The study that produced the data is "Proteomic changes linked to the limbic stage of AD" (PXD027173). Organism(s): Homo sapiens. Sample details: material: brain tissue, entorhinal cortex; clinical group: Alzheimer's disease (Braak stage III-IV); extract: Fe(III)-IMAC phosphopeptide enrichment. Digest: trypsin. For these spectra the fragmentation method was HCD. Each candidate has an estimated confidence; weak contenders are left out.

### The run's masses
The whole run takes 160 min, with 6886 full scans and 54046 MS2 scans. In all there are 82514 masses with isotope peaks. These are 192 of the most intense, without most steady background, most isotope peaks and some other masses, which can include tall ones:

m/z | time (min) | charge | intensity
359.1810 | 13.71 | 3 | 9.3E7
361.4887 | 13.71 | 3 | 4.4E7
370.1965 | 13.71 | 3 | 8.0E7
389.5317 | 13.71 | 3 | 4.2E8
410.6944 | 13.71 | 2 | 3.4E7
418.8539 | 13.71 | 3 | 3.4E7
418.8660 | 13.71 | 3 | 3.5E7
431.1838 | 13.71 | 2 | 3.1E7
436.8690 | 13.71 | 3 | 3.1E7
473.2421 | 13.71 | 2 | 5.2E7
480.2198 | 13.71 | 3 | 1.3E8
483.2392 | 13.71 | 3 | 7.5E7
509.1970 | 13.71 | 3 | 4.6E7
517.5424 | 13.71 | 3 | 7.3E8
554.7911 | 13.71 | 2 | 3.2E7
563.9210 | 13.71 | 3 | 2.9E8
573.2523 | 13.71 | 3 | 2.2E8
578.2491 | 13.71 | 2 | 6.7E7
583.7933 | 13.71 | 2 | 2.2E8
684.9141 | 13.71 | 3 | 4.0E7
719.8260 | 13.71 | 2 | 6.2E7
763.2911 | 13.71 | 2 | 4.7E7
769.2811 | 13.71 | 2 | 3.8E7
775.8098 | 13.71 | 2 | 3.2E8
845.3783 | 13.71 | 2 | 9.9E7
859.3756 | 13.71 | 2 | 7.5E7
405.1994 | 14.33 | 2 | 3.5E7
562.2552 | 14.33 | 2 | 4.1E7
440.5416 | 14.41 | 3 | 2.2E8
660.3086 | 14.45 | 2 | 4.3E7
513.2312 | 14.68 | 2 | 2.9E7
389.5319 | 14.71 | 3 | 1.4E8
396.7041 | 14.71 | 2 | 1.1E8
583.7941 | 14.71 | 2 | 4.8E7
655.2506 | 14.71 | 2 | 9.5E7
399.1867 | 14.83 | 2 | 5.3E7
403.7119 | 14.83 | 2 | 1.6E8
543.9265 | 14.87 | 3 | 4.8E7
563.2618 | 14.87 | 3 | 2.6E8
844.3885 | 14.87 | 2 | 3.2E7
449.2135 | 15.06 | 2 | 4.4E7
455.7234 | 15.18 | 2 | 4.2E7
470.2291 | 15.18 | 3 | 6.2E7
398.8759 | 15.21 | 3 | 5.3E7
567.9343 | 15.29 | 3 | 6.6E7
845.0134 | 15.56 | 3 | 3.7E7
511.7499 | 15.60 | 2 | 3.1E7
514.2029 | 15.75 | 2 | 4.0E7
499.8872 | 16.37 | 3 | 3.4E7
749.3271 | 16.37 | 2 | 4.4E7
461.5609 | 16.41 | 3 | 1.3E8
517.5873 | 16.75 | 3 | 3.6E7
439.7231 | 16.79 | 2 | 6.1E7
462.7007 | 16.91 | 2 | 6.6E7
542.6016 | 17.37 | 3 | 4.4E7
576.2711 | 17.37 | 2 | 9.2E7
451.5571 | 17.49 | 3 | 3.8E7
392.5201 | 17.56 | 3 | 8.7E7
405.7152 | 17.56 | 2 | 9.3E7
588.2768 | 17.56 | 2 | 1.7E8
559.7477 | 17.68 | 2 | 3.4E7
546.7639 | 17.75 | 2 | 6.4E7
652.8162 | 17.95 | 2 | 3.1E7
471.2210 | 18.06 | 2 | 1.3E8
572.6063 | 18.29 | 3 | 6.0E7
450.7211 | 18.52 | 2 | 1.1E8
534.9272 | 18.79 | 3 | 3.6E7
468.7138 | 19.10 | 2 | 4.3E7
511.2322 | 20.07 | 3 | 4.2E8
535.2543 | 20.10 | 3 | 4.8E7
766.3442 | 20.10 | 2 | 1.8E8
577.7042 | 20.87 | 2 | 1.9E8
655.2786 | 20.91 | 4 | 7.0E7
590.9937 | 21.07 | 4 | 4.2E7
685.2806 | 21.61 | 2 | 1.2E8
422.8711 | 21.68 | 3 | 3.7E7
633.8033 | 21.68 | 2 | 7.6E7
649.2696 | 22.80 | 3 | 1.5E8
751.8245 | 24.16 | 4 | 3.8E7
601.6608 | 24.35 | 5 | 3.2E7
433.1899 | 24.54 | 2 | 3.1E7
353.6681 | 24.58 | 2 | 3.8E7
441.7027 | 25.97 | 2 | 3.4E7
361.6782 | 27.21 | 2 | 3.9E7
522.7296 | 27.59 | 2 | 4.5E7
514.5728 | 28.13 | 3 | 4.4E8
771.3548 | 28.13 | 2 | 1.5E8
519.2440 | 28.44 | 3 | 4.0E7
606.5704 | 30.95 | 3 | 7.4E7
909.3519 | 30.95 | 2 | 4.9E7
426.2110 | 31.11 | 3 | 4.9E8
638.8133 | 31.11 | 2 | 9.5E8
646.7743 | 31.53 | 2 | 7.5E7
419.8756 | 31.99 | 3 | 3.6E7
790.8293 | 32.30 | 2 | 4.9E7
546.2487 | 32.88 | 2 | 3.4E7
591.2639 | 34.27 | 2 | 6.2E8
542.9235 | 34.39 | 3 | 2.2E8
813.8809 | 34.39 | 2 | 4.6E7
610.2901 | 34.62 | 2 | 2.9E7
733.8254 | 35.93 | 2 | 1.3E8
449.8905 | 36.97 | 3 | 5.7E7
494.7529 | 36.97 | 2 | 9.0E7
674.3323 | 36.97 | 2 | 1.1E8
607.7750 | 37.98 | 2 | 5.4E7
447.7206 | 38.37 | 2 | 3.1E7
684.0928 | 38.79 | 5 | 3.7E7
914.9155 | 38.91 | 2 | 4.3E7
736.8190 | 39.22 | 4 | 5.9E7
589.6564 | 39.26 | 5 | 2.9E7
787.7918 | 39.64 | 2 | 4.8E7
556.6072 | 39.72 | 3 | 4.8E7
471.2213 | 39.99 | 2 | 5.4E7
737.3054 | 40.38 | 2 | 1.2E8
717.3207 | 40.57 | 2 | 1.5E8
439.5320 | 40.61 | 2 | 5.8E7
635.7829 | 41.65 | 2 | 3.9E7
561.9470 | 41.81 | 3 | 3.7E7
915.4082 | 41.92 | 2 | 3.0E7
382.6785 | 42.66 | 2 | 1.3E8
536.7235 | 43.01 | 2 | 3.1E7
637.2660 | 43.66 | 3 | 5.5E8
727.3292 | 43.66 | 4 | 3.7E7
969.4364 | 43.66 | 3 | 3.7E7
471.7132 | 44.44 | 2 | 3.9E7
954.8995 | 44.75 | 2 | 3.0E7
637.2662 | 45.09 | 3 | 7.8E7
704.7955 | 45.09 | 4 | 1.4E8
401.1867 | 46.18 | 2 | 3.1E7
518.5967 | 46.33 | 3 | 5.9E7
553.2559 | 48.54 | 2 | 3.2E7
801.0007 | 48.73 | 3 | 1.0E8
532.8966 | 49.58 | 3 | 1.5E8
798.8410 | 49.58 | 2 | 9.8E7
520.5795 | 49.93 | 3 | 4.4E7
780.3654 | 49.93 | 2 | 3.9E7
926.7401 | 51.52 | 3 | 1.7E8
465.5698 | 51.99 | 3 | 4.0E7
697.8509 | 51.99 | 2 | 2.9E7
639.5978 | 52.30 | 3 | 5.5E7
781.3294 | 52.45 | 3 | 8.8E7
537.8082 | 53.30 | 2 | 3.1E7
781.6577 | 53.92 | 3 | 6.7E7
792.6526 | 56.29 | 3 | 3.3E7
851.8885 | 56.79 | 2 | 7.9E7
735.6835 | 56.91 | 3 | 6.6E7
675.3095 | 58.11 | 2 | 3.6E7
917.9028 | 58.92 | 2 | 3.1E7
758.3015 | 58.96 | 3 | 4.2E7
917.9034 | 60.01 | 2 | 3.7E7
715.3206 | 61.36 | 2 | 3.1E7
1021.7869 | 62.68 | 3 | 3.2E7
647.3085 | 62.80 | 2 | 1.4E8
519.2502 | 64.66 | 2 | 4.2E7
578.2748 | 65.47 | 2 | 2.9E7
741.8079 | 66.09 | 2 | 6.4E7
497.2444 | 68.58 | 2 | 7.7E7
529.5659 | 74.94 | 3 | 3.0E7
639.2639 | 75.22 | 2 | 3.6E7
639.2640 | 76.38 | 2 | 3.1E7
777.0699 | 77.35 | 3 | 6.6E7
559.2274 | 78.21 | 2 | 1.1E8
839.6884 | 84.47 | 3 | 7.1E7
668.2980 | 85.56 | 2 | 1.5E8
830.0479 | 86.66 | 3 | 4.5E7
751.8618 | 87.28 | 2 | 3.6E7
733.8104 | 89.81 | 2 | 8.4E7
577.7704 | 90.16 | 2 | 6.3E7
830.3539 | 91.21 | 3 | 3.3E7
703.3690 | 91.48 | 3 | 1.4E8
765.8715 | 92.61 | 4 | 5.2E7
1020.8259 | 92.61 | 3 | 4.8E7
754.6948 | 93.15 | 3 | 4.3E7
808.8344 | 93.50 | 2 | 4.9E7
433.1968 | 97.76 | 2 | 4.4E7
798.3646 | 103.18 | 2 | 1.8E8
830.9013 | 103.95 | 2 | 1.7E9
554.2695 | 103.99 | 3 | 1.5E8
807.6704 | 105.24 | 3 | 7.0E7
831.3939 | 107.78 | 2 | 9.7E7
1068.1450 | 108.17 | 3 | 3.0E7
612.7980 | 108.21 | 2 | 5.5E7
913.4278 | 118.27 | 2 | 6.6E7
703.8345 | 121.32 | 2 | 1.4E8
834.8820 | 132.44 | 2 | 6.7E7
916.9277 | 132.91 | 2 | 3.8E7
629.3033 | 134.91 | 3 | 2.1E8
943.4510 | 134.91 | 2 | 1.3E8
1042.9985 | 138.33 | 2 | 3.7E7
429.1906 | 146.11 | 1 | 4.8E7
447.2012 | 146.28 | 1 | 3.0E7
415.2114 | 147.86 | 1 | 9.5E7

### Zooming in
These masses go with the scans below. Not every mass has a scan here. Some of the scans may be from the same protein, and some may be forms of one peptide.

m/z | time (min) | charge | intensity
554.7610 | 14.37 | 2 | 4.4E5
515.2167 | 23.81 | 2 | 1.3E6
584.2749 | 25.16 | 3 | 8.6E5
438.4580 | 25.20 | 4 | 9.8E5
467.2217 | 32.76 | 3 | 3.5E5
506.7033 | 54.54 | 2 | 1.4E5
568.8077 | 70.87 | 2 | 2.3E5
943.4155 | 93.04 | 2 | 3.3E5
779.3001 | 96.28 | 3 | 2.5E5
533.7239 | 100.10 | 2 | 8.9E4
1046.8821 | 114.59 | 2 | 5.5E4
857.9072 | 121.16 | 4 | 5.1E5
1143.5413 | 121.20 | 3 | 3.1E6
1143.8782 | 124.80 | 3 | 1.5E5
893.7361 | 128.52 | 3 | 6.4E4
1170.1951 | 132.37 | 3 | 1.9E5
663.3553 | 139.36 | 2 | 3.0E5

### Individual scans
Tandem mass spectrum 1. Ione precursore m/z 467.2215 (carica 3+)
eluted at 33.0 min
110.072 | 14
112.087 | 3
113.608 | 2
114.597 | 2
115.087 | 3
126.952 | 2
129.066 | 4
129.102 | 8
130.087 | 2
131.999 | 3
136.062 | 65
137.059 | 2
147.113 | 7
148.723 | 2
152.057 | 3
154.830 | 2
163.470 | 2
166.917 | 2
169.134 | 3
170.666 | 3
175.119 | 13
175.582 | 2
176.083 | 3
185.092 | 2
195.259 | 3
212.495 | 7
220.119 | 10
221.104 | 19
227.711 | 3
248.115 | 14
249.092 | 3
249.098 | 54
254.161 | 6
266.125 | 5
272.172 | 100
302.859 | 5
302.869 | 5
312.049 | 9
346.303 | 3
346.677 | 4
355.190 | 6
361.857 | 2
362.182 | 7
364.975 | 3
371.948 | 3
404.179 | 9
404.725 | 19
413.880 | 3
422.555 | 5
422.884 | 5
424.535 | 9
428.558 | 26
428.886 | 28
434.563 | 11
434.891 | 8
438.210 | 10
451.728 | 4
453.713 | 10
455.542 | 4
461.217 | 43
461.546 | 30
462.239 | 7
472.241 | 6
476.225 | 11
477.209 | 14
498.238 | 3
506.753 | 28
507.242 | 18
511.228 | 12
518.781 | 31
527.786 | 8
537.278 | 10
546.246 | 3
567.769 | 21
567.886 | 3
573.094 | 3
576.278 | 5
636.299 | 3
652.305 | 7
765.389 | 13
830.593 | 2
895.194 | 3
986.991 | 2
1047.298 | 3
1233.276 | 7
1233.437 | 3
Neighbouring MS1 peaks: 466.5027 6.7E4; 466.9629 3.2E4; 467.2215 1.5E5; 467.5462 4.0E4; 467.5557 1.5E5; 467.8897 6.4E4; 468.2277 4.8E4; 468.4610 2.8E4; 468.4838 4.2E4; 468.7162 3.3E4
Match: QHLDVPRDS(ph)PR (high, 99%)
From: Sorbin and SH3 domain-containing protein 2 (SORBS2, O94875)
Annotation: 175.119 = y1, 272.172 = y2, 404.179 = y6(2+), 453.713 = y7(2+), 511.228 = y8(2+), 567.769 = y9(2+), 636.299 = y10(2+), 424.535 = y10(3+), 266.125 = b2, 254.161 = y2-18, 355.190 = y6-98(2+), 404.725 = y7-98(2+), 462.239 = y8-98(2+), 518.781 = y9-98(2+), 248.115 = b2-18, 249.098 = b2-17, 362.182 = b3-17, 476.225 = b4-18, 477.209 = b4-17, 576.278 = b5-17, 472.241 = b8-18(2+), 434.563 = precursor-98(3+), 461.217 = precursor-18(3+), 461.546 = precursor-17(3+), 110.072 = imm. H, 112.087 = imm. R-17

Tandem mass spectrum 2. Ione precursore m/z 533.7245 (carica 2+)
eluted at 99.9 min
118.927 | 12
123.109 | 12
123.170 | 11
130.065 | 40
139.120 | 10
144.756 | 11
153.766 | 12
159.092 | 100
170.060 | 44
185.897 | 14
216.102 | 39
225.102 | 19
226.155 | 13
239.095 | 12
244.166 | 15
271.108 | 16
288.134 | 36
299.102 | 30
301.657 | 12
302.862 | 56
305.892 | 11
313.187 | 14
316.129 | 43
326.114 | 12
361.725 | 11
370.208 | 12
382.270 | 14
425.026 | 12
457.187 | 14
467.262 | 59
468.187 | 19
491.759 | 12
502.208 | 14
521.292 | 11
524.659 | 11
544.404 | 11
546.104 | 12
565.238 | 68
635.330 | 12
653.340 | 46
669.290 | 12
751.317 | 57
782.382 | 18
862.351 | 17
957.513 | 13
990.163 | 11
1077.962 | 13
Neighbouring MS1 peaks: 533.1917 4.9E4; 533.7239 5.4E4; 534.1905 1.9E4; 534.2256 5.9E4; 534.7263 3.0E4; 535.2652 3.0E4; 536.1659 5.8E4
Match: WEWPGS(ph)PK (high, 99%)
From: FHF complex subunit HOOK interacting protein 2A (FHIP2A, Q5W0V3)
Annotation: 244.166 = y2, 468.187 = y4, 565.238 = y5, 751.317 = y6, 316.129 = b2, 502.208 = b3, 226.155 = y2-18, 313.187 = y3-98, 370.208 = y4-98, 467.262 = y5-98, 653.340 = y6-98, 782.382 = y7-98, 862.351 = y7-18, 288.134 = a2, 159.092 = imm. W

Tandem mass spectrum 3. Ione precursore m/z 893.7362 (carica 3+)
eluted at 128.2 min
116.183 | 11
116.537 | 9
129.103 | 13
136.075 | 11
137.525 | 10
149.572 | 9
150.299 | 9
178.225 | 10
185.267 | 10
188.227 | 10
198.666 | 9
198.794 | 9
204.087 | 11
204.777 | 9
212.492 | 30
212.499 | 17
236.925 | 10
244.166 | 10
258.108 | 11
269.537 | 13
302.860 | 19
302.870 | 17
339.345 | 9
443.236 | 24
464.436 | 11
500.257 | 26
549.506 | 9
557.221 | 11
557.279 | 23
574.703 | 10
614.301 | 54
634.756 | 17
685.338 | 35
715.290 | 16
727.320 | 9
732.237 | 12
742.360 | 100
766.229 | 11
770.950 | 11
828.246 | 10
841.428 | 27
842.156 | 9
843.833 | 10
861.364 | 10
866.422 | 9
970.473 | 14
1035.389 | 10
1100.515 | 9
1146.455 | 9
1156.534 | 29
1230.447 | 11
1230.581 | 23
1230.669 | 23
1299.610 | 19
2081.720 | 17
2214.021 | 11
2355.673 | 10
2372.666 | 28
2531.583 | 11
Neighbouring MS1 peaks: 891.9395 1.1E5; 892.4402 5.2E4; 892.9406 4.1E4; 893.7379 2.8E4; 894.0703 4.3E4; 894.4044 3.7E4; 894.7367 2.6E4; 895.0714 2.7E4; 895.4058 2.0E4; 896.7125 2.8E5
Match: DSVDSAGTS(ph)PTAVLAAGEEVGAGGGPGGGR (very low, 30%); else DSVDS(ph)AGTSPTAVLAAGEEVGAGGGPGGGR (very low, 25%); else DS(ph)VDSAGTSPTAVLAAGEEVGAGGGPGGGR (very low, 20%); else DSVDSAGTSPT(ph)AVLAAGEEVGAGGGPGGGR (very low, 5%); else anything else (very low, 20%)
These differ only in where the modification sits.
From: Tumor protein p63-regulated gene 1-like protein (TPRG1L, Q5T0D9)
Annotation, taking the likeliest candidate: 443.236 = y5, 500.257 = y6, 557.279 = y7, 614.301 = y8, 685.338 = y9, 742.360 = y10, 841.428 = y11, 970.473 = y12, 1156.534 = y14, 557.221 = b6-18, 715.290 = b8-18, 258.108 = internal AGE

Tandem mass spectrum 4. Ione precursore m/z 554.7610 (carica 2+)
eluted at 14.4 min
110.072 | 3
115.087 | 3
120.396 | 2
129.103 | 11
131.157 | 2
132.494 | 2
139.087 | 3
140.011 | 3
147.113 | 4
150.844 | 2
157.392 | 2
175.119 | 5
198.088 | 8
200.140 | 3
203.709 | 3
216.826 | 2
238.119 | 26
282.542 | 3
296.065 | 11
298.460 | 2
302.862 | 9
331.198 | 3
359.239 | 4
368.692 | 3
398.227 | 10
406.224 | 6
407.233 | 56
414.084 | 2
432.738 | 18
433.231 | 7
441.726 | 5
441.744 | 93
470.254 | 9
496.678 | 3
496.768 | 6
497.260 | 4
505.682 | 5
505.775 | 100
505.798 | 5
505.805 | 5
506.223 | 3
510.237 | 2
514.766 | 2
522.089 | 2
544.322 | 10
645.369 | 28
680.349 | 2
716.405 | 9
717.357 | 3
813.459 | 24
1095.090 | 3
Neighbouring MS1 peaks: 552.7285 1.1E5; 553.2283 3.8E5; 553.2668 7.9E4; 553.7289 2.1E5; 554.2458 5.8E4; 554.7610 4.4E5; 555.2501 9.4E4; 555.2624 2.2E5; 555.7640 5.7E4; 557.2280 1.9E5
Match: AGS(ph)PATGRPSK (high, 99%)
From: Calcium uptake protein 3, mitochondrial (MICU3, Q86XE3)
Annotation: 147.113 = y1, 331.198 = y3, 544.322 = y5, 645.369 = y6, 716.405 = y7, 813.459 = y8, 407.233 = y8(2+), 296.065 = b3, 129.103 = y1-18, 398.227 = y8-18(2+), 441.744 = y9-98(2+), 470.254 = y10-98(2+), 510.237 = y10-18(2+), 198.088 = b3-98, 680.349 = b8-98, 505.775 = precursor-98(2+)

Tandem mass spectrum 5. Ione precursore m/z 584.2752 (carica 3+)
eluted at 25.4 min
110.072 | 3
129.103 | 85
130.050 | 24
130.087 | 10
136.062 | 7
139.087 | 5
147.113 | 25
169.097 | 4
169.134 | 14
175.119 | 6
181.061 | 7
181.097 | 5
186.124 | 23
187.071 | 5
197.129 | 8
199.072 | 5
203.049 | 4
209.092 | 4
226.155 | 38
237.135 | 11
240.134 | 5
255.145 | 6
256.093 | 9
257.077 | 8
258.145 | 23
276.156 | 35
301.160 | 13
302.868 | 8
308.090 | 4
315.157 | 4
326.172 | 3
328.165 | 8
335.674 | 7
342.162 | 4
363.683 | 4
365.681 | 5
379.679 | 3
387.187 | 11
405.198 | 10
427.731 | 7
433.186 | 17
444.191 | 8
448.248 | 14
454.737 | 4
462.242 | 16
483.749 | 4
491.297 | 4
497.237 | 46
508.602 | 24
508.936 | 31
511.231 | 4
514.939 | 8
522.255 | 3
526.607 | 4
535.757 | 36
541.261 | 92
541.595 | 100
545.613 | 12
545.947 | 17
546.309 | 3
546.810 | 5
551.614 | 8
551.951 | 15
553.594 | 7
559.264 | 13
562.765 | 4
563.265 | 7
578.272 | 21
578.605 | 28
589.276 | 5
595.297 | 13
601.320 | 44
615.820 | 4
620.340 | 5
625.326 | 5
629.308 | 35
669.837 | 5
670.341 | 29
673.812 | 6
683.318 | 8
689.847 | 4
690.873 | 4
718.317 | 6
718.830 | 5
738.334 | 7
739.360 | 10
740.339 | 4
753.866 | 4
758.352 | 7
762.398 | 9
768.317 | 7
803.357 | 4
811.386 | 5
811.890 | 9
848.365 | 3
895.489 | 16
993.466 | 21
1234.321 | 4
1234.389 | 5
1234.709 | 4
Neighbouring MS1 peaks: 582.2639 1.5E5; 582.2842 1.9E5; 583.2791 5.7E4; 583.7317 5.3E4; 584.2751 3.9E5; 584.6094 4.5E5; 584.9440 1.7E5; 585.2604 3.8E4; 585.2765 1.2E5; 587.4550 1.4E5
Match: no peptide assigned

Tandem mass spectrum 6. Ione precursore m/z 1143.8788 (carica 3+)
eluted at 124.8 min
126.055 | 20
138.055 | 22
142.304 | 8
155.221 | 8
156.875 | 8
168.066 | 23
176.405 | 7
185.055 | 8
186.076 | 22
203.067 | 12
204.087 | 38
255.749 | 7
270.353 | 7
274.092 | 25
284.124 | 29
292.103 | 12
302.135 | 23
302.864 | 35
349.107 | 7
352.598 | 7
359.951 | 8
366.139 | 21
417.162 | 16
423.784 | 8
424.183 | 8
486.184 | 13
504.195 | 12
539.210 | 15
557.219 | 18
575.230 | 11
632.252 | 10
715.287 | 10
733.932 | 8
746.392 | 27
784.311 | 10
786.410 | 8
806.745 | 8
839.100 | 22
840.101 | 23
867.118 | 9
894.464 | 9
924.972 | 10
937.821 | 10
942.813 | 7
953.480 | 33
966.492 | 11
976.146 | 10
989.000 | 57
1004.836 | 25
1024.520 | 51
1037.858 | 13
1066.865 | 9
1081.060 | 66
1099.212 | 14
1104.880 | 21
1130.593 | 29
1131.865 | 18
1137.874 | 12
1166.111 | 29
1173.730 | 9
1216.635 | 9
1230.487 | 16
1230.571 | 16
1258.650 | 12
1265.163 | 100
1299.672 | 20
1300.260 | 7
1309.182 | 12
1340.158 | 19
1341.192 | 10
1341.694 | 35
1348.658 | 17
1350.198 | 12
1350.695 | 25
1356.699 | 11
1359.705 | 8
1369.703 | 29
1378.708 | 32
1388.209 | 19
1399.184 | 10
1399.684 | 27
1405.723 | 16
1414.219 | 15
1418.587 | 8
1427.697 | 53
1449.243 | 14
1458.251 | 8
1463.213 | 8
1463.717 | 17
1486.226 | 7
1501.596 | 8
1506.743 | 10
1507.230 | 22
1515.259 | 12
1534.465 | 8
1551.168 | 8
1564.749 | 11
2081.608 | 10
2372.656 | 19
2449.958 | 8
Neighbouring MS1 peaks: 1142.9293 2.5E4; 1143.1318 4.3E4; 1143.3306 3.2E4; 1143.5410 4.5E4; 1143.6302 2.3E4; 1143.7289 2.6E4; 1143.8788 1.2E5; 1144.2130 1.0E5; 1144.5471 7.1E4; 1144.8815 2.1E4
Match: DSVDSAGTS(ph)PTAVLAAGEEVGAGGGPGGGRPGAGTPLR with an M+1 precursor (fairly high, 90%)
From: Tumor protein p63-regulated gene 1-like protein (TPRG1L, Q5T0D9)
Annotation: 746.392 = y18(2+), 924.972 = y21(2+), 953.480 = y22(2+), 989.000 = y23(2+), 1024.520 = y24(2+), 1081.060 = y25(2+), 1130.593 = y26(2+), 1166.111 = y27(2+), 1216.635 = y28(2+), 1265.163 = y29(2+), 1348.658 = y30(2+), 1399.184 = y31(2+), 1427.697 = y32(2+), 1463.213 = y33(2+), 1506.743 = y34(2+), 203.067 = b2, 302.135 = b3, 417.162 = b4, 504.195 = b5, 575.230 = b6, 632.252 = b7, 1299.672 = y30-98(2+), 1340.158 = y30-17(2+), 1350.198 = y31-98(2+), 1378.708 = y32-98(2+), 1414.219 = y33-98(2+), 1515.259 = y35-98(2+), 185.055 = b2-18, 284.124 = b3-18, 486.184 = b5-18, 557.219 = b6-18, 715.287 = b8-18, 1137.874 = precursor-17(3+), 1350.695 = y31-98(2+) iso1, 1399.684 = y31(2+) iso1, 1463.717 = y33(2+) iso1

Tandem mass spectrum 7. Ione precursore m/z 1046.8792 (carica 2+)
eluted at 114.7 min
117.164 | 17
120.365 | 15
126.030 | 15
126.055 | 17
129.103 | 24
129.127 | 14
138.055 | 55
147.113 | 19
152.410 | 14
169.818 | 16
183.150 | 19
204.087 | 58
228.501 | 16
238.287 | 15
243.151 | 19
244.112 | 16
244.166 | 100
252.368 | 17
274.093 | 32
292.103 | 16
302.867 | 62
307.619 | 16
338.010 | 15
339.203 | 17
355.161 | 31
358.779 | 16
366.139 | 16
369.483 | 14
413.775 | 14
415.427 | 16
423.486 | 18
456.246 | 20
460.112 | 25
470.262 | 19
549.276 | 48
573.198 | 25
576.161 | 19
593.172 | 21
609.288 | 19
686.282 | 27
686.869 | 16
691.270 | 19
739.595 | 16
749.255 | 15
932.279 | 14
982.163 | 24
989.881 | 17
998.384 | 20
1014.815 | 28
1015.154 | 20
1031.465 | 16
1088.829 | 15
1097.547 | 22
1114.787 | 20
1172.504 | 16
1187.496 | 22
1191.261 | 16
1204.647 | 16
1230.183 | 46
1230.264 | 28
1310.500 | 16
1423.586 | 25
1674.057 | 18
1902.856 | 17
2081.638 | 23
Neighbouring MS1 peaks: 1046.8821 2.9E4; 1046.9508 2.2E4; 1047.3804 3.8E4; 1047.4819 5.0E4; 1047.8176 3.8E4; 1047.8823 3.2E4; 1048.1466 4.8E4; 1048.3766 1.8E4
Match: S(ph)C(cam)DDLLNDDC(cam)DSFPDPK (fairly high, 85%); else SC(cam)DDLLNDDC(cam)DS(ph)FPDPK (very low, 5%)
These differ only in where the modification sits.
From: Sorbin and SH3 domain-containing protein 2 (SORBS2, O94875)
Annotation, taking the likeliest candidate: 147.113 = y1, 244.166 = y2, 456.246 = y4, 129.103 = y1-18, 460.112 = b4-98, 573.198 = b5-98, 686.282 = b6-98

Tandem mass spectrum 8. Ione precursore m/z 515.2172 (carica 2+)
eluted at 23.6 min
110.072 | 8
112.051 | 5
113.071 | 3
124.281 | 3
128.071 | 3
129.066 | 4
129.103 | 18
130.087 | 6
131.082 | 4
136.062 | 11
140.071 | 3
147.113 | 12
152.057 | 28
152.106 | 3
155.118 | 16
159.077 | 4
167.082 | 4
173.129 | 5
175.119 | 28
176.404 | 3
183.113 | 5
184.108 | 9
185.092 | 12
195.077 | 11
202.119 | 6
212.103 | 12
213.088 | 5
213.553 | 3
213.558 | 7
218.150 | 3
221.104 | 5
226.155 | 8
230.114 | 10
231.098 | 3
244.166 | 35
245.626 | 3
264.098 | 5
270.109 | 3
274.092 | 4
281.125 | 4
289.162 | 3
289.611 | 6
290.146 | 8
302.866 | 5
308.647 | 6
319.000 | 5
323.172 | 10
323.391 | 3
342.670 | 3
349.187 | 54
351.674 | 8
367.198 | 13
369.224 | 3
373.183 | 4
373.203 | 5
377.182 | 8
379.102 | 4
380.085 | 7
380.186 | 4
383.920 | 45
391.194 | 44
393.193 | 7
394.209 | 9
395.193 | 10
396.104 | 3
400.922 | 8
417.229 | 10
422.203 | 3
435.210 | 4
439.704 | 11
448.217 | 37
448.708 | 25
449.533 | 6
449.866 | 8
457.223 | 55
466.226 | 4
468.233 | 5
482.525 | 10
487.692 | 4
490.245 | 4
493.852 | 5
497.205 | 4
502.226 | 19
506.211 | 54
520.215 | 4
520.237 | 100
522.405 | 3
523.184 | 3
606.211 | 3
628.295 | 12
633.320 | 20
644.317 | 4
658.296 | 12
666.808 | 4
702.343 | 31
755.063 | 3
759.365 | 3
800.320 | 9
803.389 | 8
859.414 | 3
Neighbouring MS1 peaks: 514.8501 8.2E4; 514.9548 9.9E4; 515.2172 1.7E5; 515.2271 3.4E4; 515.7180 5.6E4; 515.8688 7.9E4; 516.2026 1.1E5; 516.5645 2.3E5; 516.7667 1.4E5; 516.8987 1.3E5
Match: QTS(ph)IETDR (high, 99%)
From: Rab5 GDP/GTP exchange factor (RABGEF1, Q9UJ41)
Annotation: 175.119 = y1, 290.146 = y2, 391.194 = y3, 520.237 = y4, 633.320 = y5, 800.320 = y6, 230.114 = b2, 373.183 = y3-18, 502.226 = y4-18, 308.647 = y5-17(2+), 702.343 = y6-98, 351.674 = y6-98(2+), 803.389 = y7-98, 212.103 = b2-18, 213.088 = b2-17, 379.102 = b3-18, 380.085 = b3-17, 202.119 = a2, 466.226 = precursor-98(2+), 506.211 = precursor-18(2+)

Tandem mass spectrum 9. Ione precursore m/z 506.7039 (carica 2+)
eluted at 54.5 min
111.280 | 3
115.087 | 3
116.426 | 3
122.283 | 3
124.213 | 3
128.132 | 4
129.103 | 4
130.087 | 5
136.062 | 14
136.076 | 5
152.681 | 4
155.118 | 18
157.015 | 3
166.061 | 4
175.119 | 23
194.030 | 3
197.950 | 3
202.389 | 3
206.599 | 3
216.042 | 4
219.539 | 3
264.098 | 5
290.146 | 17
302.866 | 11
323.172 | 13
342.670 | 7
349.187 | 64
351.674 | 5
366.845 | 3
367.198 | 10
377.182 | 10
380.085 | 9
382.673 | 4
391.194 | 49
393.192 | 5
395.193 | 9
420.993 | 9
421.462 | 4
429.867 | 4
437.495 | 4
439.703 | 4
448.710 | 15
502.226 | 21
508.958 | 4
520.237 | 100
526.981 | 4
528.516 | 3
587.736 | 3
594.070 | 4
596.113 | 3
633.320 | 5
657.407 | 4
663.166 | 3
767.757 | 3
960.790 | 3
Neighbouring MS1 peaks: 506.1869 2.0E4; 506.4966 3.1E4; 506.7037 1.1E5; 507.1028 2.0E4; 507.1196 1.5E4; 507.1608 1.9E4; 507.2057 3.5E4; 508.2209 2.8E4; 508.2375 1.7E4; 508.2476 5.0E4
Relative to scan 8, this peptide measures about 17.03 Da lighter. The peaks in common include scan 8's y1, y2, y3, y4 and y5.
Match: (pyro)-QTS(ph)IETDR (medium, 70%); else (pyro)-QT(ph)SIETDR (very low, 30%)
These differ only in where the modification sits.
From: Rab5 GDP/GTP exchange factor (RABGEF1, Q9UJ41)
Annotation, taking the likeliest candidate: 175.119 = y1, 290.146 = y2, 391.194 = y3, 520.237 = y4, 633.320 = y5, 380.085 = b3, 502.226 = y4-18, 351.674 = y6-98(2+), 395.193 = b4-98

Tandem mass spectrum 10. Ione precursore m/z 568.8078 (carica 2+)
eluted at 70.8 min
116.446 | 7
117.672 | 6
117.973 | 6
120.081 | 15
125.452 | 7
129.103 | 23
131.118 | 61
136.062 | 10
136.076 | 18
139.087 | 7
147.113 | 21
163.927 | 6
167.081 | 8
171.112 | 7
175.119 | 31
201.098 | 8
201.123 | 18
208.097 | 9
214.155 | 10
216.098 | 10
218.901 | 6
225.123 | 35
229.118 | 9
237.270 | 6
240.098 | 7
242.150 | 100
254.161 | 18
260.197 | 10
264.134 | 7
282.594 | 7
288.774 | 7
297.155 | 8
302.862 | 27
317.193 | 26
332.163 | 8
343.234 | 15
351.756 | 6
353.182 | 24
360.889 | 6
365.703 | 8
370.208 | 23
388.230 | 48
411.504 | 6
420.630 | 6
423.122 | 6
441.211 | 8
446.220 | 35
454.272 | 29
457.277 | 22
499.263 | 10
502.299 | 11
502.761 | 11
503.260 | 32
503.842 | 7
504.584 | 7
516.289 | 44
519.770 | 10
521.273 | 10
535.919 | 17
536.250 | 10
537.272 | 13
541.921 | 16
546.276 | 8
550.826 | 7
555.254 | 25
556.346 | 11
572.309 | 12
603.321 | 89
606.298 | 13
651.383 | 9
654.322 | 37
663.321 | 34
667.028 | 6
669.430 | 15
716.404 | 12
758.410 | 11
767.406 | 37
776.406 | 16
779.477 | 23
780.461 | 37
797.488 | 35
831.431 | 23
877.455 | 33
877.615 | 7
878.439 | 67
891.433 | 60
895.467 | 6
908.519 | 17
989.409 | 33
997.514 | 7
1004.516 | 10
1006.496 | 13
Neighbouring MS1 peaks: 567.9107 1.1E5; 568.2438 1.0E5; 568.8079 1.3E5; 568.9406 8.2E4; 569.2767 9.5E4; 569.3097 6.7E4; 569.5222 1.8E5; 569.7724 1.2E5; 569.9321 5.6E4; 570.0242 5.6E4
Match: IQQLVNT(ph)LK (high, 99%)
From: Disco-interacting protein 2 homolog C (DIP2C, Q9Y2E4)
Annotation: 147.113 = y1, 260.197 = y2, 441.211 = y3, 555.254 = y4, 654.322 = y5, 767.406 = y6, 895.467 = y7, 242.150 = b2, 370.208 = b3, 129.103 = y1-18, 343.234 = y3-98, 457.277 = y4-98, 556.346 = y5-98, 669.430 = y6-98, 797.488 = y7-98, 877.455 = y7-18, 878.439 = y7-17, 1006.496 = y8-17, 503.260 = y8-18(2+), 225.123 = b2-17, 353.182 = b3-17, 214.155 = a2

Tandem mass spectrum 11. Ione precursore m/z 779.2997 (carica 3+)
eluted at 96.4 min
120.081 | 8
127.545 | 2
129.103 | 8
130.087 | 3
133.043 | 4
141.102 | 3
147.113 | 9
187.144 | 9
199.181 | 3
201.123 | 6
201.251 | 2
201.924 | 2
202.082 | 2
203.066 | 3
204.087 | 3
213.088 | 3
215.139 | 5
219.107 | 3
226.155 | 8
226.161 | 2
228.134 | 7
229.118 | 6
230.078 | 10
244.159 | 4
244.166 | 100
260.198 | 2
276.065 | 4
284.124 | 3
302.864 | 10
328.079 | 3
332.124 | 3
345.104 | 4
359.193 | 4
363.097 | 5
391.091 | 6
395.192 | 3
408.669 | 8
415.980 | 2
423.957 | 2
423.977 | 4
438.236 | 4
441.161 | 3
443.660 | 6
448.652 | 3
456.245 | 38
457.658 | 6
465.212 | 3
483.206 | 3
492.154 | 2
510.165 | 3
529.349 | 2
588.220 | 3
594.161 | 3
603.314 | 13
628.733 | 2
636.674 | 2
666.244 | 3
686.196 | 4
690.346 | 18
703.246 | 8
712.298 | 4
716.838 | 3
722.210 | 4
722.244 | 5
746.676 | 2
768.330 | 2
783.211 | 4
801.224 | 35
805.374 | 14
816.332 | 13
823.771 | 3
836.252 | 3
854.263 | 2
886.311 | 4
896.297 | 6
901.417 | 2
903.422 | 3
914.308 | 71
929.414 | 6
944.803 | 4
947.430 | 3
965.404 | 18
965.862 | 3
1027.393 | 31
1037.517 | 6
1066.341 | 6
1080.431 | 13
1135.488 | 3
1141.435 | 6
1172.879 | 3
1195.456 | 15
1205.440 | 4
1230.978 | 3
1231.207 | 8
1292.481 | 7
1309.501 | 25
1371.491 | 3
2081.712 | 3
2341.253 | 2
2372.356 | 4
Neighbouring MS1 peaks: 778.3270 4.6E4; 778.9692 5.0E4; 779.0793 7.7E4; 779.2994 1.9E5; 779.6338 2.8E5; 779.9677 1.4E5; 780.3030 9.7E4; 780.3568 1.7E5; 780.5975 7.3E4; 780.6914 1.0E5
Relative to scan 7, this peptide measures about 243.13 Da heavier. Shared peaks include that scan's y1, y2 and y4.
Match: SRS(ph)C(cam)DDLLNDDC(cam)DSFPDPK (fairly high, 85%); else S(ph)RSC(cam)DDLLNDDC(cam)DSFPDPK (very low, 15%)
These differ only in where the modification sits.
From: Sorbin and SH3 domain-containing protein 2 (SORBS2, O94875)
Annotation, taking the likeliest candidate: 147.113 = y1, 244.166 = y2, 359.193 = y3, 456.245 = y4, 603.314 = y5, 690.346 = y6, 805.374 = y7, 965.404 = y8, 483.206 = y8(2+), 1080.431 = y9, 1195.456 = y10, 1309.501 = y11, 686.196 = b5, 801.224 = b6, 914.308 = b7, 457.658 = b7(2+), 1027.393 = b8, 1141.435 = b9, 628.733 = b10(2+), 1371.491 = b11, 823.771 = b13(2+), 129.103 = y1-18, 130.087 = y1-17, 226.155 = y2-18, 438.236 = y4-18, 1292.481 = y11-17, 588.220 = b5-98, 703.246 = b6-98, 783.211 = b6-18, 816.332 = b7-98, 896.297 = b7-18, 408.669 = b7-98(2+), 448.652 = b7-18(2+), 929.414 = b8-98, 465.212 = b8-98(2+), 886.311 = a7, 201.123 = internal DL-28, 202.082 = internal ND-28, 203.066 = internal DS, 213.088 = internal PD, 228.134 = internal LN, 229.118 = internal DL, 230.078 = internal ND, 276.065 = internal C(cam)D, 345.104 = internal NDD, 363.097 = internal C(cam)DS, 391.091 = internal C(cam)DD, 510.165 = internal C(cam)DSF, 120.081 = imm. F, 133.043 = imm. C(cam)

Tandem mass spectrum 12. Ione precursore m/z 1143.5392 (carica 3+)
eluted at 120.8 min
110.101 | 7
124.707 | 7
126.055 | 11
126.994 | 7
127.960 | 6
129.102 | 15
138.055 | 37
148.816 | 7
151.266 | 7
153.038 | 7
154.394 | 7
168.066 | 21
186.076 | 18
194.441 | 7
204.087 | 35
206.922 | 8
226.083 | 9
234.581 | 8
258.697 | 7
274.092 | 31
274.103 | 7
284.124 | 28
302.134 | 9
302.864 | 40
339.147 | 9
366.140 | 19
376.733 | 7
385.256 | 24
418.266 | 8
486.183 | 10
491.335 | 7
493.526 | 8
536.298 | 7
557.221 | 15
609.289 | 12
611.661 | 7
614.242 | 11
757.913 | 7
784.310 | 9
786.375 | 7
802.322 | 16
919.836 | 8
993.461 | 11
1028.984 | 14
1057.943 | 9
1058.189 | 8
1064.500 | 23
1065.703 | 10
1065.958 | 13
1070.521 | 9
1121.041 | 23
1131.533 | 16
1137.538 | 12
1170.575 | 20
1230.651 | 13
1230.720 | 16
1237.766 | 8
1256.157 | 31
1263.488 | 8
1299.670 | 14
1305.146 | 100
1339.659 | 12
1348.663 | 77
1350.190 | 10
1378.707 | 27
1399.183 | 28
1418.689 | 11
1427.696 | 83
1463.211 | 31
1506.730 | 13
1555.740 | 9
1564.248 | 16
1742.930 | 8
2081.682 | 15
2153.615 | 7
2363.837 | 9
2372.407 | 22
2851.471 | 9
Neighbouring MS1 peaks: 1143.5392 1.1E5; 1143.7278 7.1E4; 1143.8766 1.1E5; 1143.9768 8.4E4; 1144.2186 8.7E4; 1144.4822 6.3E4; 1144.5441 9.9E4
Match: DSVDSAGTSPTAVLAAGEEVGAGGGPGGGRPGAGT(ph)PLR (fairly high, 90%)
From: Tumor protein p63-regulated gene 1-like protein (TPRG1L, Q5T0D9)
Annotation: 385.256 = y3, 786.375 = y18(2+), 993.461 = y22(2+), 1028.984 = y23(2+), 1064.500 = y24(2+), 1121.041 = y25(2+), 1170.575 = y26(2+), 1305.146 = y29(2+), 1348.663 = y30(2+), 1399.183 = y31(2+), 1427.696 = y32(2+), 1463.211 = y33(2+), 1506.730 = y34(2+), 1564.248 = y35(2+), 302.134 = b3, 1256.157 = y29-98(2+), 1299.670 = y30-98(2+), 1350.190 = y31-98(2+), 1378.707 = y32-98(2+), 1418.689 = y32-18(2+), 1555.740 = y35-17(2+), 284.124 = b3-18, 486.183 = b5-18, 557.221 = b6-18, 614.242 = b7-18, 802.322 = b9-18, 1137.538 = precursor-18(3+), 274.103 = internal DSA

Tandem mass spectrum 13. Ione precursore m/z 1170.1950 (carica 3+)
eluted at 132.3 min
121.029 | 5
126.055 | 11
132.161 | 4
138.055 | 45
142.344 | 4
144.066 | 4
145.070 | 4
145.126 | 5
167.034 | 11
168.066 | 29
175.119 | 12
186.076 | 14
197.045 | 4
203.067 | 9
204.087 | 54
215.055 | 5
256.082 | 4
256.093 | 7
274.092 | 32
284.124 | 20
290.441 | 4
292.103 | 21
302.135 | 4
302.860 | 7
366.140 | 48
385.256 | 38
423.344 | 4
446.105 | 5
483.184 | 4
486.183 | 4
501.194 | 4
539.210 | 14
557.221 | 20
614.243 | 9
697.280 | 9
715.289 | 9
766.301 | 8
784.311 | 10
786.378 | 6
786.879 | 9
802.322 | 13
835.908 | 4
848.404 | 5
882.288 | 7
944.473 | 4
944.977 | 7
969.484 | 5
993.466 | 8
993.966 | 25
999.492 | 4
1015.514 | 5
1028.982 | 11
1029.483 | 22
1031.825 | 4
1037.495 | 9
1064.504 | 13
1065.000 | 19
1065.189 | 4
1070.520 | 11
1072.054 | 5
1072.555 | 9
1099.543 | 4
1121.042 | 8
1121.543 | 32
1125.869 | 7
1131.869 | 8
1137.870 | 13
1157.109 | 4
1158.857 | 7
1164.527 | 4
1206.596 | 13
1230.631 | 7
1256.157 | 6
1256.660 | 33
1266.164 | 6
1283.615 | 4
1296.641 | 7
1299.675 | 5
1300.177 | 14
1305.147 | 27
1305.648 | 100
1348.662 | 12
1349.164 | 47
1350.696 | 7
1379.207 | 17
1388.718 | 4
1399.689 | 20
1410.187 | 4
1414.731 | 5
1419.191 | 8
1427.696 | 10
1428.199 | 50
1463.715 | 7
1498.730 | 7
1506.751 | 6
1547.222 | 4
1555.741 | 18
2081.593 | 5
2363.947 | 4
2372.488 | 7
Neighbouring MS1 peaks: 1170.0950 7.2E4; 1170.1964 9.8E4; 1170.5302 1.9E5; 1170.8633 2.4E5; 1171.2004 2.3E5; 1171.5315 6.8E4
Compared with scan 12, the neutral mass is about 79.97 Da heavier. Recurring here: that scan's y18(2+), y22(2+), y23(2+), y24(2+), y25(2+), y29(2+), y30(2+) and y32(2+).
Match: DSVDS(ph)AGTSPTAVLAAGEEVGAGGGPGGGRPGAGT(ph)PLR (fairly high, 85%); else anything else (very low, 15%)
From: Tumor protein p63-regulated gene 1-like protein (TPRG1L, Q5T0D9)
Annotation: 175.119 = y1, 385.256 = y3, 848.404 = y8, 786.378 = y18(2+), 835.908 = y19(2+), 993.466 = y22(2+), 1028.982 = y23(2+), 1064.504 = y24(2+), 1121.042 = y25(2+), 1305.147 = y29(2+), 1348.662 = y30(2+), 1427.696 = y32(2+), 203.067 = b2, 302.135 = b3, 944.473 = y22-98(2+), 1015.514 = y24-98(2+), 1072.054 = y25-98(2+), 1157.109 = y27-98(2+), 1256.157 = y29-98(2+), 1296.641 = y29-17(2+), 1299.675 = y30-98(2+), 1419.191 = y32-17(2+), 284.124 = b3-18, 486.183 = b5-98, 557.221 = b6-98, 614.243 = b7-98, 715.289 = b8-98, 802.322 = b9-98, 882.288 = b9-18, 1283.615 = b14-98, 1164.527 = precursor-17(3+), 786.879 = y18(2+) iso1, 944.977 = y22-98(2+) iso1, 1029.483 = y23(2+) iso1, 1065.000 = y24(2+) iso1, 1072.555 = y25-98(2+) iso1, 1300.177 = y30-98(2+) iso1

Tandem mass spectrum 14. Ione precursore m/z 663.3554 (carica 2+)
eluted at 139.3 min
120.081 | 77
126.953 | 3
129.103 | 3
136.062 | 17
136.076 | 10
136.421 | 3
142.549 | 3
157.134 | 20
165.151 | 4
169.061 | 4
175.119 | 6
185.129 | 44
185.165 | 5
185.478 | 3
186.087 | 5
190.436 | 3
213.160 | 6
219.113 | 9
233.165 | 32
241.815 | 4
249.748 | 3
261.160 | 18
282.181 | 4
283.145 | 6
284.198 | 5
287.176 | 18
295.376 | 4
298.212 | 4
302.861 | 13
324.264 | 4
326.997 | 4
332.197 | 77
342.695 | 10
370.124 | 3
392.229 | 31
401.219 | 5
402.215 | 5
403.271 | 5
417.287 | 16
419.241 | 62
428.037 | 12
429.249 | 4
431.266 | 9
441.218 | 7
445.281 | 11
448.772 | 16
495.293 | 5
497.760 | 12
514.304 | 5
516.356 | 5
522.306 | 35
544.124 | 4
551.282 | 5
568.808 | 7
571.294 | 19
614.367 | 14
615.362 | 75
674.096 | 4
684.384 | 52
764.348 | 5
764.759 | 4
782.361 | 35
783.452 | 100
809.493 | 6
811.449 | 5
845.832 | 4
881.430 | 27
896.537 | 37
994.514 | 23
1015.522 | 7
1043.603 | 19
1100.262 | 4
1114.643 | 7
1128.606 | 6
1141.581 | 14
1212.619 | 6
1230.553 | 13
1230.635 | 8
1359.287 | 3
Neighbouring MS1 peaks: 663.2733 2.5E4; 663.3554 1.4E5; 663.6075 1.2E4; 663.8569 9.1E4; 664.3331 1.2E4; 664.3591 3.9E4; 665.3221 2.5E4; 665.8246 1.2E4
Match: LAFLVS(ph)PVPFR (high, 99%)
From: Sorbin and SH3 domain-containing protein 2 (SORBS2, O94875)
Annotation: 175.119 = y1, 419.241 = y3, 615.362 = y5, 782.361 = y6, 881.430 = y7, 441.218 = y7(2+), 994.514 = y8, 497.760 = y8(2+), 1141.581 = y9, 571.294 = y9(2+), 1212.619 = y10, 185.129 = b2, 332.197 = b3, 445.281 = b4, 402.215 = y3-17, 684.384 = y6-98, 764.348 = y6-18, 342.695 = y6-98(2+), 783.452 = y7-98, 392.229 = y7-98(2+), 896.537 = y8-98, 448.772 = y8-98(2+), 1043.603 = y9-98, 522.306 = y9-98(2+), 1114.643 = y10-98, 809.493 = b8-98, 157.134 = a2, 417.287 = a4, 614.367 = precursor-98(2+), 185.165 = internal LV-28, 213.160 = internal LV, 219.113 = internal AF, 233.165 = internal FL-28, 261.160 = internal FL, 431.266 = internal AFLV, 120.081 = imm. F

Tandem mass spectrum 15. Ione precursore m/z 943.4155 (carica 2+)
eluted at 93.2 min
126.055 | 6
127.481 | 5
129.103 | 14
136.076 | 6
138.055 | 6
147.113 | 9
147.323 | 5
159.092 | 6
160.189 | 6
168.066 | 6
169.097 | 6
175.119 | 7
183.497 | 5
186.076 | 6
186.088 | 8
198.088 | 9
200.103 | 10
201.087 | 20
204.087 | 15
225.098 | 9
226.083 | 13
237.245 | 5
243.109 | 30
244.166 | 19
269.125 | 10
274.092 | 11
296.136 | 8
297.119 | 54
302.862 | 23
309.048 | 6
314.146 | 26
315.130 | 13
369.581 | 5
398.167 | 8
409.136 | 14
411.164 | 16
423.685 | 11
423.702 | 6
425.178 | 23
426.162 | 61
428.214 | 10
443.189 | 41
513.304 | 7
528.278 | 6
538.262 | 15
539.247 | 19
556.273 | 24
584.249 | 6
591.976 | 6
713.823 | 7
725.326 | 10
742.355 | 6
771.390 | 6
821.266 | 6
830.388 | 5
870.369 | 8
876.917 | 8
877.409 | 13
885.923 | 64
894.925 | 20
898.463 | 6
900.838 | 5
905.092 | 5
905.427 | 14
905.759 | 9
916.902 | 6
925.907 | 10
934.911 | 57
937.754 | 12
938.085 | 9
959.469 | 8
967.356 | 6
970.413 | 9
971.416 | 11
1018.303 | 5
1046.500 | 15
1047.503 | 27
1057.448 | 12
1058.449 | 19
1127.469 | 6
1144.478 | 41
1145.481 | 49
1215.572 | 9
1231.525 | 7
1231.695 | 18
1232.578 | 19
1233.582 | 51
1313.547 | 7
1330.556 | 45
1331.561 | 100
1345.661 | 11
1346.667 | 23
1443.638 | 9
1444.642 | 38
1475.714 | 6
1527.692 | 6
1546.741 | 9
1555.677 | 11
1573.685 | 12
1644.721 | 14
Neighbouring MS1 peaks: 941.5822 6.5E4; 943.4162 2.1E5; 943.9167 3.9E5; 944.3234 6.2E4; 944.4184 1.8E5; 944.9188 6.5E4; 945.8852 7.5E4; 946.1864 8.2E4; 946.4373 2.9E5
Match: QNAEIWSSTEETVS(ph)PK (high, 99%)
From: Sorbin and SH3 domain-containing protein 2 (SORBS2, O94875)
Annotation: 147.113 = y1, 244.166 = y2, 411.164 = y3, 970.413 = y8, 1057.448 = y9, 1144.478 = y10, 1330.556 = y11, 1443.638 = y12, 243.109 = b2, 314.146 = b3, 443.189 = b4, 556.273 = b5, 742.355 = b6, 129.103 = y1-18, 513.304 = y5-98, 771.390 = y7-98, 959.469 = y9-98, 1046.500 = y10-98, 1232.578 = y11-98, 1345.661 = y12-98, 225.098 = b2-18, 226.083 = b2-17, 296.136 = b3-18, 297.119 = b3-17, 425.178 = b4-18, 426.162 = b4-17, 538.262 = b5-18, 539.247 = b5-17, 725.326 = b6-17, 528.278 = a5, 934.911 = precursor-17(2+), 186.088 = internal NA, 201.087 = internal AE, 315.130 = internal NAE, 428.214 = internal NAEI, 159.092 = imm. W, 1145.481 = y10 iso1

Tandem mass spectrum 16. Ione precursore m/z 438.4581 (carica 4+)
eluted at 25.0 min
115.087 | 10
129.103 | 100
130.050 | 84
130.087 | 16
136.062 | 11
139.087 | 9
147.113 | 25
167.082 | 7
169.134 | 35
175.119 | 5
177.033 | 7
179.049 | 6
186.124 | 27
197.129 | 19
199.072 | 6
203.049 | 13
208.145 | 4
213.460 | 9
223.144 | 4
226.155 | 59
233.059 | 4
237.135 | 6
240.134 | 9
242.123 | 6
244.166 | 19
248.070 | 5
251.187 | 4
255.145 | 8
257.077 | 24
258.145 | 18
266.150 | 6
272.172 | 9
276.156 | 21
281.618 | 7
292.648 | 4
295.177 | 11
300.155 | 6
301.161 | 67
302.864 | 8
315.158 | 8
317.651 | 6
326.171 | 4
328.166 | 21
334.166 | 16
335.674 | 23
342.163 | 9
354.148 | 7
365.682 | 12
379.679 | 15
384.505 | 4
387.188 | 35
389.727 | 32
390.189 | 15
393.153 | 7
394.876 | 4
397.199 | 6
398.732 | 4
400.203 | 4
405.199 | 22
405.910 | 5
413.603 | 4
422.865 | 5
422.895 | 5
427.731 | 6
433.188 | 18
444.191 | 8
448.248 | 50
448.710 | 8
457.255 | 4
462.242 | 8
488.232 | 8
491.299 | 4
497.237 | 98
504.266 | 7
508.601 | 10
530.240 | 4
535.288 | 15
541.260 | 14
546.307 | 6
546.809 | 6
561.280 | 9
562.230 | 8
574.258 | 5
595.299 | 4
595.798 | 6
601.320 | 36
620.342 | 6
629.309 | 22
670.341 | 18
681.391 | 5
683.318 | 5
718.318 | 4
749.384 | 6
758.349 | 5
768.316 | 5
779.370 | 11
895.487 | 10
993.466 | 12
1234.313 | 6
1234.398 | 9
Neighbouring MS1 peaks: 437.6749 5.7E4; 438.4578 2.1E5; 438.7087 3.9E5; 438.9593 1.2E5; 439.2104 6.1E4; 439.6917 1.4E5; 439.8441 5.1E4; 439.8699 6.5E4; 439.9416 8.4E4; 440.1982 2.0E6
Match: SVQSREENEMREEK (low, 40%); else anything else (low, 60%)
Annotation: 147.113 = y1, 276.156 = y2, 405.199 = y3, 530.240 = b9(2+), 129.103 = y1-18, 130.087 = y1-17, 258.145 = y2-18, 387.188 = y3-18

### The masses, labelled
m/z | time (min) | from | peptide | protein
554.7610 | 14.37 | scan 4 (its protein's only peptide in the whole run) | AGS(ph)PATGRPSK | MICU3 (rests on one peptide)
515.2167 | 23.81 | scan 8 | QTS(ph)IETDR | RABGEF1
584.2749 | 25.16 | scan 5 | unlabelled | -
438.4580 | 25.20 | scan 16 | SVQSREENEMREEK (only a guess) | -
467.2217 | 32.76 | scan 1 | QHLDVPRDS(ph)PR | SORBS2
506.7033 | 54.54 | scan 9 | (pyro)-QTS(ph)IETDR (site uncertain) | RABGEF1
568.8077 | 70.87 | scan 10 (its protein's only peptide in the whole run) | IQQLVNT(ph)LK | DIP2C (rests on one peptide)
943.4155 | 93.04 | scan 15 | QNAEIWSSTEETVS(ph)PK | SORBS2
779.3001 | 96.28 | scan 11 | SRS(ph)C(cam)DDLLNDDC(cam)DSFPDPK (site uncertain) | SORBS2
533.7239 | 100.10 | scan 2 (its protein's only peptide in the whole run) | WEWPGS(ph)PK | FHIP2A (rests on one peptide)
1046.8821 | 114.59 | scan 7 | S(ph)C(cam)DDLLNDDC(cam)DSFPDPK (site uncertain) | SORBS2
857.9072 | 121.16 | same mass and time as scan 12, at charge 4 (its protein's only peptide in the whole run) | DSVDSAGTSPTAVLAAGEEVGAGGGPGGGRPGAGT(ph)PLR | TPRG1L (rests on one peptide)
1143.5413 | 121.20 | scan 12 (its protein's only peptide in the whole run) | DSVDSAGTSPTAVLAAGEEVGAGGGPGGGRPGAGT(ph)PLR | TPRG1L (rests on one peptide)
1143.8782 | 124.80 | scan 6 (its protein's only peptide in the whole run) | DSVDSAGTS(ph)PTAVLAAGEEVGAGGGPGGGRPGAGTPLR with an M+1 precursor | TPRG1L (rests on one peptide)
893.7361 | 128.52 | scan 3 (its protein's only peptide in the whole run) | DSVDSAGTS(ph)PTAVLAAGEEVGAGGGPGGGR (site uncertain) | TPRG1L (rests on one peptide)
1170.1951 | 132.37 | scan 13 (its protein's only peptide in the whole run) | DSVDS(ph)AGTSPTAVLAAGEEVGAGGGPGGGRPGAGT(ph)PLR | TPRG1L (rests on one peptide)
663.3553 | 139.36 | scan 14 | LAFLVS(ph)PVPFR | SORBS2

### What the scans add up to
- Scans 1, 7, 11, 14 and 15: 5 peptides of Sorbin and SH3 domain-containing protein 2 (SORBS2, O94875). These scans cover residues 340-350, 363-378, 381-399 and 697-707 of its 1100 residues.
- Scans 3, 6, 12 and 13: 2 peptides of Tumor protein p63-regulated gene 1-like protein (TPRG1L, Q5T0D9). These scans cover residues 6-43 of its 272 residues.